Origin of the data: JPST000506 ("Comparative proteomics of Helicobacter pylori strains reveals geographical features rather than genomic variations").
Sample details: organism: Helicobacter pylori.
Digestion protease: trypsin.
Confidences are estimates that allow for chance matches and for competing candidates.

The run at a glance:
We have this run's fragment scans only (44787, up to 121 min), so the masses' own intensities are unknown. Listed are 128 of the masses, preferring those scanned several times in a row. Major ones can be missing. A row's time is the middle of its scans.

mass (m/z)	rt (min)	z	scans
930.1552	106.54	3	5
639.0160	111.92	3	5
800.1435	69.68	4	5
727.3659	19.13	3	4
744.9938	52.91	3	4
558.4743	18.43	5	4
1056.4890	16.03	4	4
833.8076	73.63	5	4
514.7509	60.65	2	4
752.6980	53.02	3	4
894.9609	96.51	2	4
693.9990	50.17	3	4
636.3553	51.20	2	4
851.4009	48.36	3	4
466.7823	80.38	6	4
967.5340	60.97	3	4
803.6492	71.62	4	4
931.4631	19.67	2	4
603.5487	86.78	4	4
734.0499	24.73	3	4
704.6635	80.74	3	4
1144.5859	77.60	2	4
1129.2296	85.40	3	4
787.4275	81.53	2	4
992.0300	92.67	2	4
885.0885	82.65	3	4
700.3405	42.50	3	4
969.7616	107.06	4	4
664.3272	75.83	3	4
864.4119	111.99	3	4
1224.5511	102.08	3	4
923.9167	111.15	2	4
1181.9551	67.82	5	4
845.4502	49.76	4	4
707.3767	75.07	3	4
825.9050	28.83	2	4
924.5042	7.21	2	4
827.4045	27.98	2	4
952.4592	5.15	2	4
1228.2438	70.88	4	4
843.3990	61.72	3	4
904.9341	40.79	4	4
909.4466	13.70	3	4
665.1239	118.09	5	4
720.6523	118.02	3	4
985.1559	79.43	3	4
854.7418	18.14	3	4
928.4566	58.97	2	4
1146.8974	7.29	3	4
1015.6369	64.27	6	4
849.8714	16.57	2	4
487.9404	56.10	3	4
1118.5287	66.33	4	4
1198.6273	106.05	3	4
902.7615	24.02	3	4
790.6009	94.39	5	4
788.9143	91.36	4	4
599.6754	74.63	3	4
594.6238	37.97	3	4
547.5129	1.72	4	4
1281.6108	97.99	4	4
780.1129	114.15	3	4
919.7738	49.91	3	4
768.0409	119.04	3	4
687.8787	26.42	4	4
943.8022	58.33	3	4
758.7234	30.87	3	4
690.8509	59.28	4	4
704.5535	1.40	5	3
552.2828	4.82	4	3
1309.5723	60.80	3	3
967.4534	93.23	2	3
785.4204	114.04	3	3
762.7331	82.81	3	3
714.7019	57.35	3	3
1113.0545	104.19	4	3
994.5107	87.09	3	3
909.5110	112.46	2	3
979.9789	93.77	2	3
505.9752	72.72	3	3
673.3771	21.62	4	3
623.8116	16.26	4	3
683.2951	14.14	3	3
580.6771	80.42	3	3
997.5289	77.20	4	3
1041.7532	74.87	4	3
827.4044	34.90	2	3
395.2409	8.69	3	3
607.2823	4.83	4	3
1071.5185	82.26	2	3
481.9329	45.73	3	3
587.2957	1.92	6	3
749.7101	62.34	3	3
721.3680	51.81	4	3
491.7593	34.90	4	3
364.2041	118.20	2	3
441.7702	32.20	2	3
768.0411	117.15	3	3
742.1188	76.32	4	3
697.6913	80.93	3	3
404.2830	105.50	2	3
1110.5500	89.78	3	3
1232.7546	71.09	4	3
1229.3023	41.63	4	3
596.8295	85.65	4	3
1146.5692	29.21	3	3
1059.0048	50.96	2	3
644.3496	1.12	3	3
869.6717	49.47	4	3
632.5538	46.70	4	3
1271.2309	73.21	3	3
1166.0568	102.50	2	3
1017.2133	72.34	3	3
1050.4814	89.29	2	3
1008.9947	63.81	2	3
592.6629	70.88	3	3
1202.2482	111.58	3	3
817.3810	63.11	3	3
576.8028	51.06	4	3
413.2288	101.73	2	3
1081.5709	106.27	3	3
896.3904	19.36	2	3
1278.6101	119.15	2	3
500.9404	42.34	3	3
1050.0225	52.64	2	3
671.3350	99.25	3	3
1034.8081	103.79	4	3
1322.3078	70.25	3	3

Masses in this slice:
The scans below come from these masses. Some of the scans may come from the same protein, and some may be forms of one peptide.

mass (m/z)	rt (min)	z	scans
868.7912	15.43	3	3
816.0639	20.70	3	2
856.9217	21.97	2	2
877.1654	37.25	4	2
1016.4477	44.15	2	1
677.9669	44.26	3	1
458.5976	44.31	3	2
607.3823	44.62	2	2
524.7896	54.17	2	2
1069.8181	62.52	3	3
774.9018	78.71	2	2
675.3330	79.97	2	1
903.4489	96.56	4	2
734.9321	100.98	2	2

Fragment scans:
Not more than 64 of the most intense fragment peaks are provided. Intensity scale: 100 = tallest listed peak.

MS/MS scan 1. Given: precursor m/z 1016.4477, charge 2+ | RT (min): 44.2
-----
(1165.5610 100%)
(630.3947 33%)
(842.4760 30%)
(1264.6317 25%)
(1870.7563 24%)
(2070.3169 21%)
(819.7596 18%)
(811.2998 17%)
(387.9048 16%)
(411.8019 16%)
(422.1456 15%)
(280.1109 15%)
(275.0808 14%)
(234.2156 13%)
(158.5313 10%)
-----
Hits:
- C[Carbamidomethyl]FNC[Carbamidomethyl]WVYC[Carbamidomethyl]PDAAILSR - 0.90
Source protein: 4Fe-4S binding protein (porD, G5EAS0)
Peak identities: int. NC[Carbamidomethyl] = 275.0808; a2 = 280.1109; b3 = 422.1456; y6 = 630.3947; y8 = 842.4760; y10 = 1165.5610; y11 = 1264.6317

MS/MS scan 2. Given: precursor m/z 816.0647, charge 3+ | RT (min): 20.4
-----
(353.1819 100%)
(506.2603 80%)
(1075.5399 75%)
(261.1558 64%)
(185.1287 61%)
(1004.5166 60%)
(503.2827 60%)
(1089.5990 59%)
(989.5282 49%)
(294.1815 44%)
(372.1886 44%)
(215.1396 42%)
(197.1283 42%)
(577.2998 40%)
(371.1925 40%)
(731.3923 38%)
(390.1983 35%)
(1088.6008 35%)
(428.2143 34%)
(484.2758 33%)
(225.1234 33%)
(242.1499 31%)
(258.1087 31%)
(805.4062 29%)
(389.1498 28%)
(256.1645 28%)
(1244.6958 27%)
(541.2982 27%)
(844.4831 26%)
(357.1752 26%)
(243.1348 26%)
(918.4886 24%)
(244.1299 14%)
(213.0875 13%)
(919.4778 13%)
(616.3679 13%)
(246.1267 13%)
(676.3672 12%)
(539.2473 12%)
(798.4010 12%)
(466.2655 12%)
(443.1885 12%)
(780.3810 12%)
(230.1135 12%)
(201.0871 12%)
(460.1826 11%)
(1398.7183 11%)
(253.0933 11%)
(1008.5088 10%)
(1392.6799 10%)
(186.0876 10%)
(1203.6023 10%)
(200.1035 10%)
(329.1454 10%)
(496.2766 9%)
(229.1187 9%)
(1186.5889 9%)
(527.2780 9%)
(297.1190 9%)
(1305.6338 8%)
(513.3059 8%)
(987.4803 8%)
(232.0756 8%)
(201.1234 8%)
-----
Hits:
- ELQIENAQESTQAC[Carbamidomethyl]LDILENK - 0.99
Source protein: Anthranilate phosphoribosyltransferase (trpD, P56737)
Peak identities: int. NA = 186.0876; int. AQ = 200.1035; int. LD-CO = 201.1234; a2 = 215.1396; b2-H2O = 225.1234; int. LD = 229.1187; int. TQ = 230.1135; int. AC[Carbamidomethyl] = 232.0756; int. LQ = 242.1499; b2 = 243.1348; y2-NH3 = 244.1299; int. QE = 258.1087; y2 = 261.1558; int. AQE = 329.1454; b3-H2O = 353.1819; int. IEN = 357.1752; b3 = 371.1925; y3-H2O = 372.1886; int. C[Carbamidomethyl]LD = 389.1498; y3 = 390.1983; int. IENA = 428.2143; int. ENAQ = 443.1885; int. AC[Carbamidomethyl]LD = 460.1826; b4-H2O = 466.2655; b4 = 484.2758; y4 = 503.2827; y5 = 616.3679; y6 = 731.3923; b7-H2O = 780.3810; b7 = 798.4010; y7 = 844.4831; y8-NH3 = 987.4803; y8 = 1004.5166; y9 = 1075.5399; y10-NH3 = 1186.5889; y10 = 1203.6023

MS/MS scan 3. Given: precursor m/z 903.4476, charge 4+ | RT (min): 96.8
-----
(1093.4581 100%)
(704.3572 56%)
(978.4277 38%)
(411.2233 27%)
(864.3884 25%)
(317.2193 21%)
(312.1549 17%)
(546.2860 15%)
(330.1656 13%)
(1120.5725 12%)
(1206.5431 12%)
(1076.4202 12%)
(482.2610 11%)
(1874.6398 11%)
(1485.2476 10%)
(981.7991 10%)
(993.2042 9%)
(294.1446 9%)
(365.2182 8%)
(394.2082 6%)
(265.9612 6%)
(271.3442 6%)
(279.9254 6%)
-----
Hits:
- EISVAATTLLEHAPKPFNSGLDLIDNC[Carbamidomethyl]GTGGDGLK - 0.60
Source protein: Anthranilate phosphoribosyltransferase (trpD, P56737), if the peptide is right
Peak identities: b3-H2O = 312.1549; y3 = 317.2193; b3 = 330.1656; b4-H2O = 411.2233; b5-H2O = 482.2610; y6 = 546.2860; y8 = 704.3572; y9 = 864.3884; y10 = 978.4277; y11 = 1093.4581; y12 = 1206.5431

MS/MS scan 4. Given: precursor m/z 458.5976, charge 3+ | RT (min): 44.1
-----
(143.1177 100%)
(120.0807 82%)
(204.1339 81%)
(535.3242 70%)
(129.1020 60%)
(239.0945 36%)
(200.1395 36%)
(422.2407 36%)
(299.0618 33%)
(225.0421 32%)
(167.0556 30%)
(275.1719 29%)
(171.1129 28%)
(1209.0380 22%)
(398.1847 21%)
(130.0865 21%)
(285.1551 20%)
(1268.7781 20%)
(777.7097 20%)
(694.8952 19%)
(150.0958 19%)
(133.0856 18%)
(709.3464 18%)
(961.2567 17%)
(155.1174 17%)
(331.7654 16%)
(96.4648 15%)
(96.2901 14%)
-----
Hits:
- GLNIQEAILFAGK - 0.99
Source protein: Efflux RND transporter permease subunit HefC (hefC, A0A7K1P0W8)
Peak identities: immonium F = 120.0807; y1-H2O = 129.1020; y1-NH3 = 130.0865; a2 = 143.1177; b2 = 171.1129; y2 = 204.1339; y3 = 275.1719; b3 = 285.1551; y4 = 422.2407; y5 = 535.3242; b7-NH3 = 709.3464

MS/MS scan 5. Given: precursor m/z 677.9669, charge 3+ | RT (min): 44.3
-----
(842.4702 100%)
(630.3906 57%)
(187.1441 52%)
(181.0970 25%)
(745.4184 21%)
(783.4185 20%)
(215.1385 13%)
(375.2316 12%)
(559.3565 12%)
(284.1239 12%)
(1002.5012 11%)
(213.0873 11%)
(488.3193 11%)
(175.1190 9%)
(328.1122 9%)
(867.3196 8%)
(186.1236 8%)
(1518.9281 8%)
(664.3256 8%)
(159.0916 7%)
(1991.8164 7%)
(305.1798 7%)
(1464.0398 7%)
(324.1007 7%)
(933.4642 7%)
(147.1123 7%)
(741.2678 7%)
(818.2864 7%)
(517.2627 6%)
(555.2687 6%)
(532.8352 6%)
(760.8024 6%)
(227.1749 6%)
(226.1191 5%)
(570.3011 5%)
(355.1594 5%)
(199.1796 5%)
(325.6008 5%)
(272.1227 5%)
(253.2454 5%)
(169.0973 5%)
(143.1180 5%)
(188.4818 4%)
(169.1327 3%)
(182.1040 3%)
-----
Hits:
- C[Carbamidomethyl]FNC[Carbamidomethyl]WVYC[Carbamidomethyl]PDAAILSR - 0.99
Source protein: 4Fe-4S binding protein (porD, G5EAS0)
Peak identities: immonium W = 159.0916; y1 = 175.1190; int. IL-CO = 199.1796; int. PD = 213.0873; int. IL = 227.1749; int. PDA = 284.1239; int. YC[Carbamidomethyl] = 324.1007; int. PDAA = 355.1594; y3 = 375.2316; y4 = 488.3193; y5 = 559.3565; y6 = 630.3906; y7 = 745.4184; y8 = 842.4702; b6 = 867.3196; y9 = 1002.5012

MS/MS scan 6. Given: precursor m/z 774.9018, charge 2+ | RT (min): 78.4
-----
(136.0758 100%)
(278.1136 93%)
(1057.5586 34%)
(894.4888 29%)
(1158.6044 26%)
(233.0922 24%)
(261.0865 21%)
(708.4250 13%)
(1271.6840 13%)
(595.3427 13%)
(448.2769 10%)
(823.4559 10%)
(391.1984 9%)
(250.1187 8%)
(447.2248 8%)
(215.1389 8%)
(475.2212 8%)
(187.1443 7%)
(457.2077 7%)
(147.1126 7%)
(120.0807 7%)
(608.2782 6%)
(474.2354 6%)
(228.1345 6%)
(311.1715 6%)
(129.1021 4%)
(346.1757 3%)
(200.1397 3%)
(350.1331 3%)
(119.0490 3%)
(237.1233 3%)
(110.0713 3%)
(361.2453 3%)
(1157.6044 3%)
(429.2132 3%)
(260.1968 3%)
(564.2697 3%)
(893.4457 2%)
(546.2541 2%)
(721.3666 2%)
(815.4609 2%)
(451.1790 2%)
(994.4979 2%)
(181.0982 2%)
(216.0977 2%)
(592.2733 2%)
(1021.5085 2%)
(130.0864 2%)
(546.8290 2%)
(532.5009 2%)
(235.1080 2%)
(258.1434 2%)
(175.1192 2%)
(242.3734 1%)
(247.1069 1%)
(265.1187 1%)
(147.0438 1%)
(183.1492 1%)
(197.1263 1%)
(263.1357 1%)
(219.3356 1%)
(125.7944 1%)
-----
Hits:
- YNLTYADLFSTLK - 0.99
Source protein: Efflux RND transporter permease subunit HefC (hefC, A0A7K1P0W8)
Peak identities: immonium F = 120.0807; y1-H2O = 129.1021; y1-NH3 = 130.0864; immonium Y = 136.0758; y1 = 147.1126; int. LT-CO = 187.1443; int. LT-H2O = 197.1263; int. NL-CO = 200.1397; int. LT = 215.1389; int. NL = 228.1345; int. YA = 235.1080; int. TY-CO = 237.1233; int. TY-H2O = 247.1069; a2 = 250.1187; y2 = 260.1968; b2-NH3 = 261.0865; int. TY = 265.1187; b2 = 278.1136; int. YAD = 350.1331; y3 = 361.2453; b3 = 391.1984; int. ADLF = 447.2248; y4 = 448.2769; int. TYAD = 451.1790; b4-H2O = 474.2354; b4-NH3 = 475.2212; y5 = 595.3427; y6 = 708.4250; y7 = 823.4559; y8 = 894.4888; y9 = 1057.5586; y10 = 1158.6044; y11 = 1271.6840

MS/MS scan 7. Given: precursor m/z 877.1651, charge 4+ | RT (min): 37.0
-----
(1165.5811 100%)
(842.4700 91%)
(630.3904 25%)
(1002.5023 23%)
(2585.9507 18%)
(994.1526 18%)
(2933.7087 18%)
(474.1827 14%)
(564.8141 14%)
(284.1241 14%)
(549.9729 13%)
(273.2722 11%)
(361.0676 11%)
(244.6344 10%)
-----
Compared with scan 1, this peptide measures about 1473.75 Da heavier. Recurring here: scan 1's y6, y8 and y10.
Hits:
- VAKPVHNNNIC[Carbamidomethyl]INC[Carbamidomethyl]FNC[Carbamidomethyl]WVYC[Carbamidomethyl]PDAAILSR - 0.60
Source protein: 4Fe-4S binding protein (porD, G5EAS0), if the peptide is right
Peak identities: int. PDA = 284.1241; y6 = 630.3904; y8 = 842.4700; y9 = 1002.5023; y10 = 1165.5811

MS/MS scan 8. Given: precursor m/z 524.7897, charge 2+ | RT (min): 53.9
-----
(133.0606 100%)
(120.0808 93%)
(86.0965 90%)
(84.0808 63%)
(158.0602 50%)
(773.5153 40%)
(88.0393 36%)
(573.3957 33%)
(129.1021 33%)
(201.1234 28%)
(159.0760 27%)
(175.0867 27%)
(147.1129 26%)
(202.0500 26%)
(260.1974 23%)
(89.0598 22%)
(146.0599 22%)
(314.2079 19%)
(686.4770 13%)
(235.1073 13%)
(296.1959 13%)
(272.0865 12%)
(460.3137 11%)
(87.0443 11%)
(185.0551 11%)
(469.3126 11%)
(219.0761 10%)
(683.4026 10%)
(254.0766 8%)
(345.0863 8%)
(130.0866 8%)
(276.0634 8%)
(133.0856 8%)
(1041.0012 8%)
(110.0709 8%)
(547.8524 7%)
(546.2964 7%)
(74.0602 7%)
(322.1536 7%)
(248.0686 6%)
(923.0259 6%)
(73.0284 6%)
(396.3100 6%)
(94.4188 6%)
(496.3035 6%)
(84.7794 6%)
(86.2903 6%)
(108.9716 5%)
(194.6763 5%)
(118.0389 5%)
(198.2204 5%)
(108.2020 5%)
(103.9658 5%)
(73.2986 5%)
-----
Hits:
- DC[Carbamidomethyl]SILSLLK - 0.99
Source protein: Uracil-DNA glycosylase (HGK51_03190, A0ABD7CF24)
Peak identities: immonium K-NH3 = 84.0808; immonium L/I = 86.0965; a1 = 88.0393; y1-H2O = 129.1021; y1-NH3 = 130.0866; y1 = 147.1129; a2 = 248.0686; y2 = 260.1974; b2 = 276.0634; int. SIL-H2O = 296.1959; int. SIL = 314.2079; b3-H2O = 345.0863; y4 = 460.3137; y5 = 573.3957; y6 = 686.4770; y7 = 773.5153

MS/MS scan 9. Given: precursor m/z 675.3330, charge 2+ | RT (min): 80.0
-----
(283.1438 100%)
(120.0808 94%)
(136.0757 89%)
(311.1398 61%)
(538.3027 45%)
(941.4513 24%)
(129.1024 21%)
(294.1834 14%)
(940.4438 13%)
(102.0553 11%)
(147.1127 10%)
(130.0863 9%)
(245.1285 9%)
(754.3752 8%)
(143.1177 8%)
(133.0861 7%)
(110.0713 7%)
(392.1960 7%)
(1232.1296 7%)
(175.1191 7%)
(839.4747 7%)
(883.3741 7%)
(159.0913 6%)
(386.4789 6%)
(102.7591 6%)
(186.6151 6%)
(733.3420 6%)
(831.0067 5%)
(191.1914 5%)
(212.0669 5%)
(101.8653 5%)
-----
Hits:
- FYVWSEPFFK - 0.99
Source protein: Efflux RND transporter permease subunit HefC (hefC, A0A7K1P0W8)
Peak identities: immonium E = 102.0553; immonium F = 120.0808; y1-H2O = 129.1024; y1-NH3 = 130.0863; immonium Y = 136.0757; y1 = 147.1127; immonium W = 159.0913; int. PF = 245.1285; a2 = 283.1438; y2 = 294.1834; b2 = 311.1398; b3-H2O = 392.1960; y4 = 538.3027; y6 = 754.3752; y7 = 940.4438

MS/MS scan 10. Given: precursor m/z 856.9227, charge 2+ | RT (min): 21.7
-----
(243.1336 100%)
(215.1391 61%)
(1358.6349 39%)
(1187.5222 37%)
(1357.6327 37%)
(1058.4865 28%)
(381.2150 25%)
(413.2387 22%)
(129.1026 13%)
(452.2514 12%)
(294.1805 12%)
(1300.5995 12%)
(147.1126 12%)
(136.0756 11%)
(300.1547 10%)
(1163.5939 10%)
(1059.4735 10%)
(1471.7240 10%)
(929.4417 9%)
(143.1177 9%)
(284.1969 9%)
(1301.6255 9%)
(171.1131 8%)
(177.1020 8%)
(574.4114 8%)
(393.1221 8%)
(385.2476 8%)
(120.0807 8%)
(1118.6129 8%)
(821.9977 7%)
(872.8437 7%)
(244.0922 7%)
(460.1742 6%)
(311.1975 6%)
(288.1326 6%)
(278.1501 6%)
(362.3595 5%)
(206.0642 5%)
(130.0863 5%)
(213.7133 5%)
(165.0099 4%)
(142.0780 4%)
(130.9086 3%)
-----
Hits:
- IEIGLEEDNTFASFK - 0.99
Source protein: Efflux RND transporter permease subunit HefC (hefC, A0A7K1P0W8)
Peak identities: immonium F = 120.0807; y1-H2O = 129.1026; y1-NH3 = 130.0863; int. IG-CO = 143.1177; y1 = 147.1126; int. IG = 171.1131; a2 = 215.1391; b2 = 243.1336; int. IGL = 284.1969; y2 = 294.1805; int. EIG = 300.1547; y3 = 381.2150; a4 = 385.2476; b4 = 413.2387; y4 = 452.2514; int. EDNT = 460.1742; y8 = 929.4417; y9 = 1058.4865; y9 M+1 = 1059.4735; y10 = 1187.5222; y11 = 1300.5995; y12 = 1357.6327; y12 M+1 = 1358.6349

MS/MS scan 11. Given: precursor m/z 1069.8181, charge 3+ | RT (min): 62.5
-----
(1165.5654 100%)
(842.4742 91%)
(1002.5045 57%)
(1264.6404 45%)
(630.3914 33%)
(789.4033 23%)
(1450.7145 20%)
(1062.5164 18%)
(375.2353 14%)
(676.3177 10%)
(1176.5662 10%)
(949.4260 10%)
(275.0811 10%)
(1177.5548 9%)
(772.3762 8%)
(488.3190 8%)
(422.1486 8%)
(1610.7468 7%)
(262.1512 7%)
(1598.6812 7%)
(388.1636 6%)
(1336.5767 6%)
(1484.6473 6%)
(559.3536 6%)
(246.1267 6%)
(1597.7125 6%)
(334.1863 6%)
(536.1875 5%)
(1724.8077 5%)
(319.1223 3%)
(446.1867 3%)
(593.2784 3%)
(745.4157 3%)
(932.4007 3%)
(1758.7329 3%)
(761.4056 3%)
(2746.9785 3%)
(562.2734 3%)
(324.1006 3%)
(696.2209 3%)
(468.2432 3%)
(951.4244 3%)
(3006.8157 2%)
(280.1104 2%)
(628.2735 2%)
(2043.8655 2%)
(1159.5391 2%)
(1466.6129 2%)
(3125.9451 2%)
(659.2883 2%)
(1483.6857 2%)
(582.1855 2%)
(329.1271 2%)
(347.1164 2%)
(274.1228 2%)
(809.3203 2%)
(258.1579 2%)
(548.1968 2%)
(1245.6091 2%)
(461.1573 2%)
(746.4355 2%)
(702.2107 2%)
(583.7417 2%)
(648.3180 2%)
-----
Relative to scan 1, the neutral mass is about 1175.55 Da heavier. The peaks in common include scan 1's y6, y8, y10 and y11. Moved by the same mass: scan 1's b3 to 1597.7125 (b13 here).
Hits:
- PVHNNNIC[Carbamidomethyl]INC[Carbamidomethyl]FNC[Carbamidomethyl]WVYC[Carbamidomethyl]PDAAILSR - 0.99
Source protein: 4Fe-4S binding protein (porD, G5EAS0)
Peak identities: int. IC[Carbamidomethyl]-CO = 246.1267; y2 = 262.1512; int. IC[Carbamidomethyl] = 274.1228; int. NC[Carbamidomethyl] = 275.0811; int. C[Carbamidomethyl]W-CO = 319.1223; int. YC[Carbamidomethyl] = 324.1006; b3 = 334.1863; int. C[Carbamidomethyl]W = 347.1164; y3 = 375.2353; int. NIC[Carbamidomethyl] = 388.1636; int. NC[Carbamidomethyl]F = 422.1486; int. C[Carbamidomethyl]WV = 446.1867; int. NC[Carbamidomethyl]W = 461.1573; int. PDAAI = 468.2432; y4 = 488.3190; int. NC[Carbamidomethyl]FN = 536.1875; int. C[Carbamidomethyl]INC[Carbamidomethyl] = 548.1968; y5 = 559.3536; b5 = 562.2734; int. C[Carbamidomethyl]FNC[Carbamidomethyl] = 582.1855; y6 = 630.3914; a6 = 648.3180; b6-NH3 = 659.2883; b6 = 676.3177; y7 = 745.4157; a7 = 761.4056; b7-NH3 = 772.3762; b7 = 789.4033; y8 = 842.4742; b8-NH3 = 932.4007; b8 = 949.4260; y9 = 1002.5045; b9 = 1062.5164; b10-NH3 = 1159.5391; y10 = 1165.5654; b10 = 1176.5662; b10 M+1 = 1177.5548; y11 = 1264.6404; b11 = 1336.5767; y12 = 1450.7145; b12-NH3 = 1466.6129; b12 = 1483.6857; b13 = 1597.7125; y13 = 1610.7468; y14 = 1724.8077

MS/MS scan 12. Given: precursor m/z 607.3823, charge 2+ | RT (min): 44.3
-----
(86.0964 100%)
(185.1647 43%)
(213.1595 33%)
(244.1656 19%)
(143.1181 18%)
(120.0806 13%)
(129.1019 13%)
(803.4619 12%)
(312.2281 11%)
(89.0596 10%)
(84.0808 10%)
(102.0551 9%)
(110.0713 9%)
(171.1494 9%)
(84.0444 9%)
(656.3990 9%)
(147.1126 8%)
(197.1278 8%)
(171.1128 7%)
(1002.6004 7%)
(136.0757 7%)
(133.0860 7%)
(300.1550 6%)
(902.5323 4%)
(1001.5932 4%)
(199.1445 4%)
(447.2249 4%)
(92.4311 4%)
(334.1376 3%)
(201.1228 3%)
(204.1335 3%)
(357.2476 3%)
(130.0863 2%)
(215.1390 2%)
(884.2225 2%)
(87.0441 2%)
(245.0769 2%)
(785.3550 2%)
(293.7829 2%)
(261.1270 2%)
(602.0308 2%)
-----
Hits:
- VIVVFGEILPK - 0.99
Source protein: Uracil-DNA glycosylase (HGK51_03190, A0ABD7CF24)
Peak identities: immonium E-H2O = 84.0444; immonium K-NH3 = 84.0808; immonium L/I = 86.0964; immonium E = 102.0551; immonium F = 120.0806; y1-H2O = 129.1019; y1-NH3 = 130.0863; y1 = 147.1126; int. VV-CO = 171.1494; a2 = 185.1647; int. VV = 199.1445; b2 = 213.1595; y2 = 244.1656; int. GEI = 300.1550; b3 = 312.2281; int. FGE = 334.1376; y3 = 357.2476; int. FGEI = 447.2249; y6 = 656.3990; y7 = 803.4619; y8 = 902.5323; y9 = 1001.5932

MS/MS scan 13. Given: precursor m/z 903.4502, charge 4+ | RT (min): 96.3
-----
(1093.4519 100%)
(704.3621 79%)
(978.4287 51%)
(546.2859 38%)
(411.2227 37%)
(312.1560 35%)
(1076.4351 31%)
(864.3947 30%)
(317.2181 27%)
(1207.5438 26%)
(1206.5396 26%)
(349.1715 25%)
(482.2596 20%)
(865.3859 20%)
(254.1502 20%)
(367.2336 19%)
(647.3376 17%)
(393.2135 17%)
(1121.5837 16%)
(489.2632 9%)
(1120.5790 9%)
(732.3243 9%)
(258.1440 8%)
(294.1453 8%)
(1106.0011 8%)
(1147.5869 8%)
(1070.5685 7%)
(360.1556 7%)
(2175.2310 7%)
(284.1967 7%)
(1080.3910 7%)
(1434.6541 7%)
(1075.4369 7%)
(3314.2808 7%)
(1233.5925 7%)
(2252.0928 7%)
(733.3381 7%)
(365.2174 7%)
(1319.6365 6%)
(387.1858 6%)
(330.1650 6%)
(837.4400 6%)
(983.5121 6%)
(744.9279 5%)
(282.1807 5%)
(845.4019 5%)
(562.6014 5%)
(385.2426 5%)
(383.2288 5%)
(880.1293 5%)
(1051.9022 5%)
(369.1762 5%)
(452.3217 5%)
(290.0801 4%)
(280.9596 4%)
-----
Hits:
- EISVAATTLLEHAPKPFNSGLDLIDNC[Carbamidomethyl]GTGGDGLK - 0.85
Source protein: Anthranilate phosphoribosyltransferase (trpD, P56737)
Peak identities: int. SVA = 258.1440; b3-H2O = 312.1560; y3 = 317.2181; b3 = 330.1650; b4-H2O = 411.2227; b5-H2O = 482.2596; y5 = 489.2632; y6 = 546.2859; y7 = 647.3376; y8 = 704.3621; y9 = 864.3947; y9 M+1 = 865.3859; y10 = 978.4287; y11-H2O = 1075.4369; y11-NH3 = 1076.4351; y11 = 1093.4519; y12 = 1206.5396; y12 M+1 = 1207.5438; y24-NH3²⁺ = 1233.5925; y13 = 1319.6365; y14 = 1434.6541

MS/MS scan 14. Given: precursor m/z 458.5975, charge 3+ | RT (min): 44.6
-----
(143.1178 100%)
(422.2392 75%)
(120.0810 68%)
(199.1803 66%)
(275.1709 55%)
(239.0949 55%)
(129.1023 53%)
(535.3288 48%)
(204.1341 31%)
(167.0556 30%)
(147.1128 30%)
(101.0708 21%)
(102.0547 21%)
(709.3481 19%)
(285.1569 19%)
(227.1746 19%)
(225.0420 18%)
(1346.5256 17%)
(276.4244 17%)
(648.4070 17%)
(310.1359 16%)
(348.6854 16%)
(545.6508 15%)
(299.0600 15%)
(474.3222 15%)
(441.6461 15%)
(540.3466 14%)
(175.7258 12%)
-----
Same precursor as scan 4. Recurring here: scan 4's b3, y2, y3, y4 and y5.
Hits:
- GLNIQEAILFAGK - 0.99
Source protein: Efflux RND transporter permease subunit HefC (hefC, A0A7K1P0W8)
Peak identities: immonium Q = 101.0708; immonium E = 102.0547; immonium F = 120.0810; y1-H2O = 129.1023; a2 = 143.1178; y1 = 147.1128; int. IL-CO = 199.1803; y2 = 204.1341; int. IL = 227.1746; y3 = 275.1709; b3 = 285.1569; y4 = 422.2392; y5 = 535.3288; y6 = 648.4070; b7-NH3 = 709.3481

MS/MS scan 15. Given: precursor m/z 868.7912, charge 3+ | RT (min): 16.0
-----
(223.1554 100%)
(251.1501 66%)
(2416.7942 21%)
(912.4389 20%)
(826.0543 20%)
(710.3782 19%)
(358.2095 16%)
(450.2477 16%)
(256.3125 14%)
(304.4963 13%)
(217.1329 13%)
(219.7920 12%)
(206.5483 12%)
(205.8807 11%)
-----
Hits:
- HIQAISPNYEIRPFLDTTGYIR - 0.60
Source protein: Efflux RND transporter permease subunit HefC (hefC, A0A7K1P0W8), if the peptide is right
Peak identities: a2 = 223.1554; b2 = 251.1501; int. PFL = 358.2095; b4 = 450.2477; y6 = 710.3782

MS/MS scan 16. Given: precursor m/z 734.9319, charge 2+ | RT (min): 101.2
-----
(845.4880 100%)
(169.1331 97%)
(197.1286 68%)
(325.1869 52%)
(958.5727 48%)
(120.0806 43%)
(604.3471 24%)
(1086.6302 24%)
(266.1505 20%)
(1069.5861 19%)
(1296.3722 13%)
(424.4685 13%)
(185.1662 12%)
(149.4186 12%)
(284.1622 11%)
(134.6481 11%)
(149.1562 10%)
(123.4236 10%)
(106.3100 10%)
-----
Hits:
- VSPVQLGAILC[Carbamidomethyl]ALK - 0.90
Source protein: Anthranilate phosphoribosyltransferase (trpD, P56737)
Peak identities: int. PV-CO = 169.1331; int. PV = 197.1286; b3-H2O = 266.1505; b3 = 284.1622; int. PVQ = 325.1869; y5 = 604.3471; y8 = 845.4880; y9 = 958.5727; y10 = 1086.6302

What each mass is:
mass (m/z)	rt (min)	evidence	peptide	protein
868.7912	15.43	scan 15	HIQAISPNYEIRPFLDTTGYIR (uncertain)	hefC, if the peptide is right
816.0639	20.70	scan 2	ELQIENAQESTQAC[Carbamidomethyl]LDILENK	trpD
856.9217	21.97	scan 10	IEIGLEEDNTFASFK	hefC
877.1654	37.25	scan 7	VAKPVHNNNIC[Carbamidomethyl]INC[Carbamidomethyl]FNC[Carbamidomethyl]WVYC[Carbamidomethyl]PDAAILSR (uncertain)	porD, if the peptide is right
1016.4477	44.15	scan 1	C[Carbamidomethyl]FNC[Carbamidomethyl]WVYC[Carbamidomethyl]PDAAILSR	porD
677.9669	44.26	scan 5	C[Carbamidomethyl]FNC[Carbamidomethyl]WVYC[Carbamidomethyl]PDAAILSR	porD
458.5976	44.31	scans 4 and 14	GLNIQEAILFAGK	hefC
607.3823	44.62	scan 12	VIVVFGEILPK	Uracil-DNA glycosylase (A0ABD7CF24)
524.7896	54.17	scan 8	DC[Carbamidomethyl]SILSLLK	Uracil-DNA glycosylase (A0ABD7CF24)
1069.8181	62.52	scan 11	PVHNNNIC[Carbamidomethyl]INC[Carbamidomethyl]FNC[Carbamidomethyl]WVYC[Carbamidomethyl]PDAAILSR	porD
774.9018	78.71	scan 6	YNLTYADLFSTLK	hefC
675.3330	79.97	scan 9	FYVWSEPFFK	hefC
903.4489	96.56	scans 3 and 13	EISVAATTLLEHAPKPFNSGLDLIDNC[Carbamidomethyl]GTGGDGLK	trpD
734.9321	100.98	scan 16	VSPVQLGAILC[Carbamidomethyl]ALK	trpD

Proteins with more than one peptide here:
- Scans 1, 5 and 11: 2 peptides of 4Fe-4S binding protein (porD, G5EAS0). These scans cover residues 51-76 of its 130 residues. Scan 7 may belong here too.
- Scans 2, 13 and 16: 3 peptides of Anthranilate phosphoribosyltransferase (trpD, P56737). These scans cover residues 31-44, 52-86 and 260-280 of its 335 residues. Scan 3 may belong here too.
- Scans 4, 6, 9, 10 and 14: 4 peptides of Efflux RND transporter permease subunit HefC (hefC, A0A7K1P0W8). These scans cover residues 193-205, 254-268, 488-497 and 936-948 of its 1026 residues. Scan 15 may belong here too.
- Scans 8 and 12: 2 peptides of Uracil-DNA glycosylase (HGK51_03190, A0ABD7CF24). These scans cover residues 93-101 and 131-141 of its 196 residues.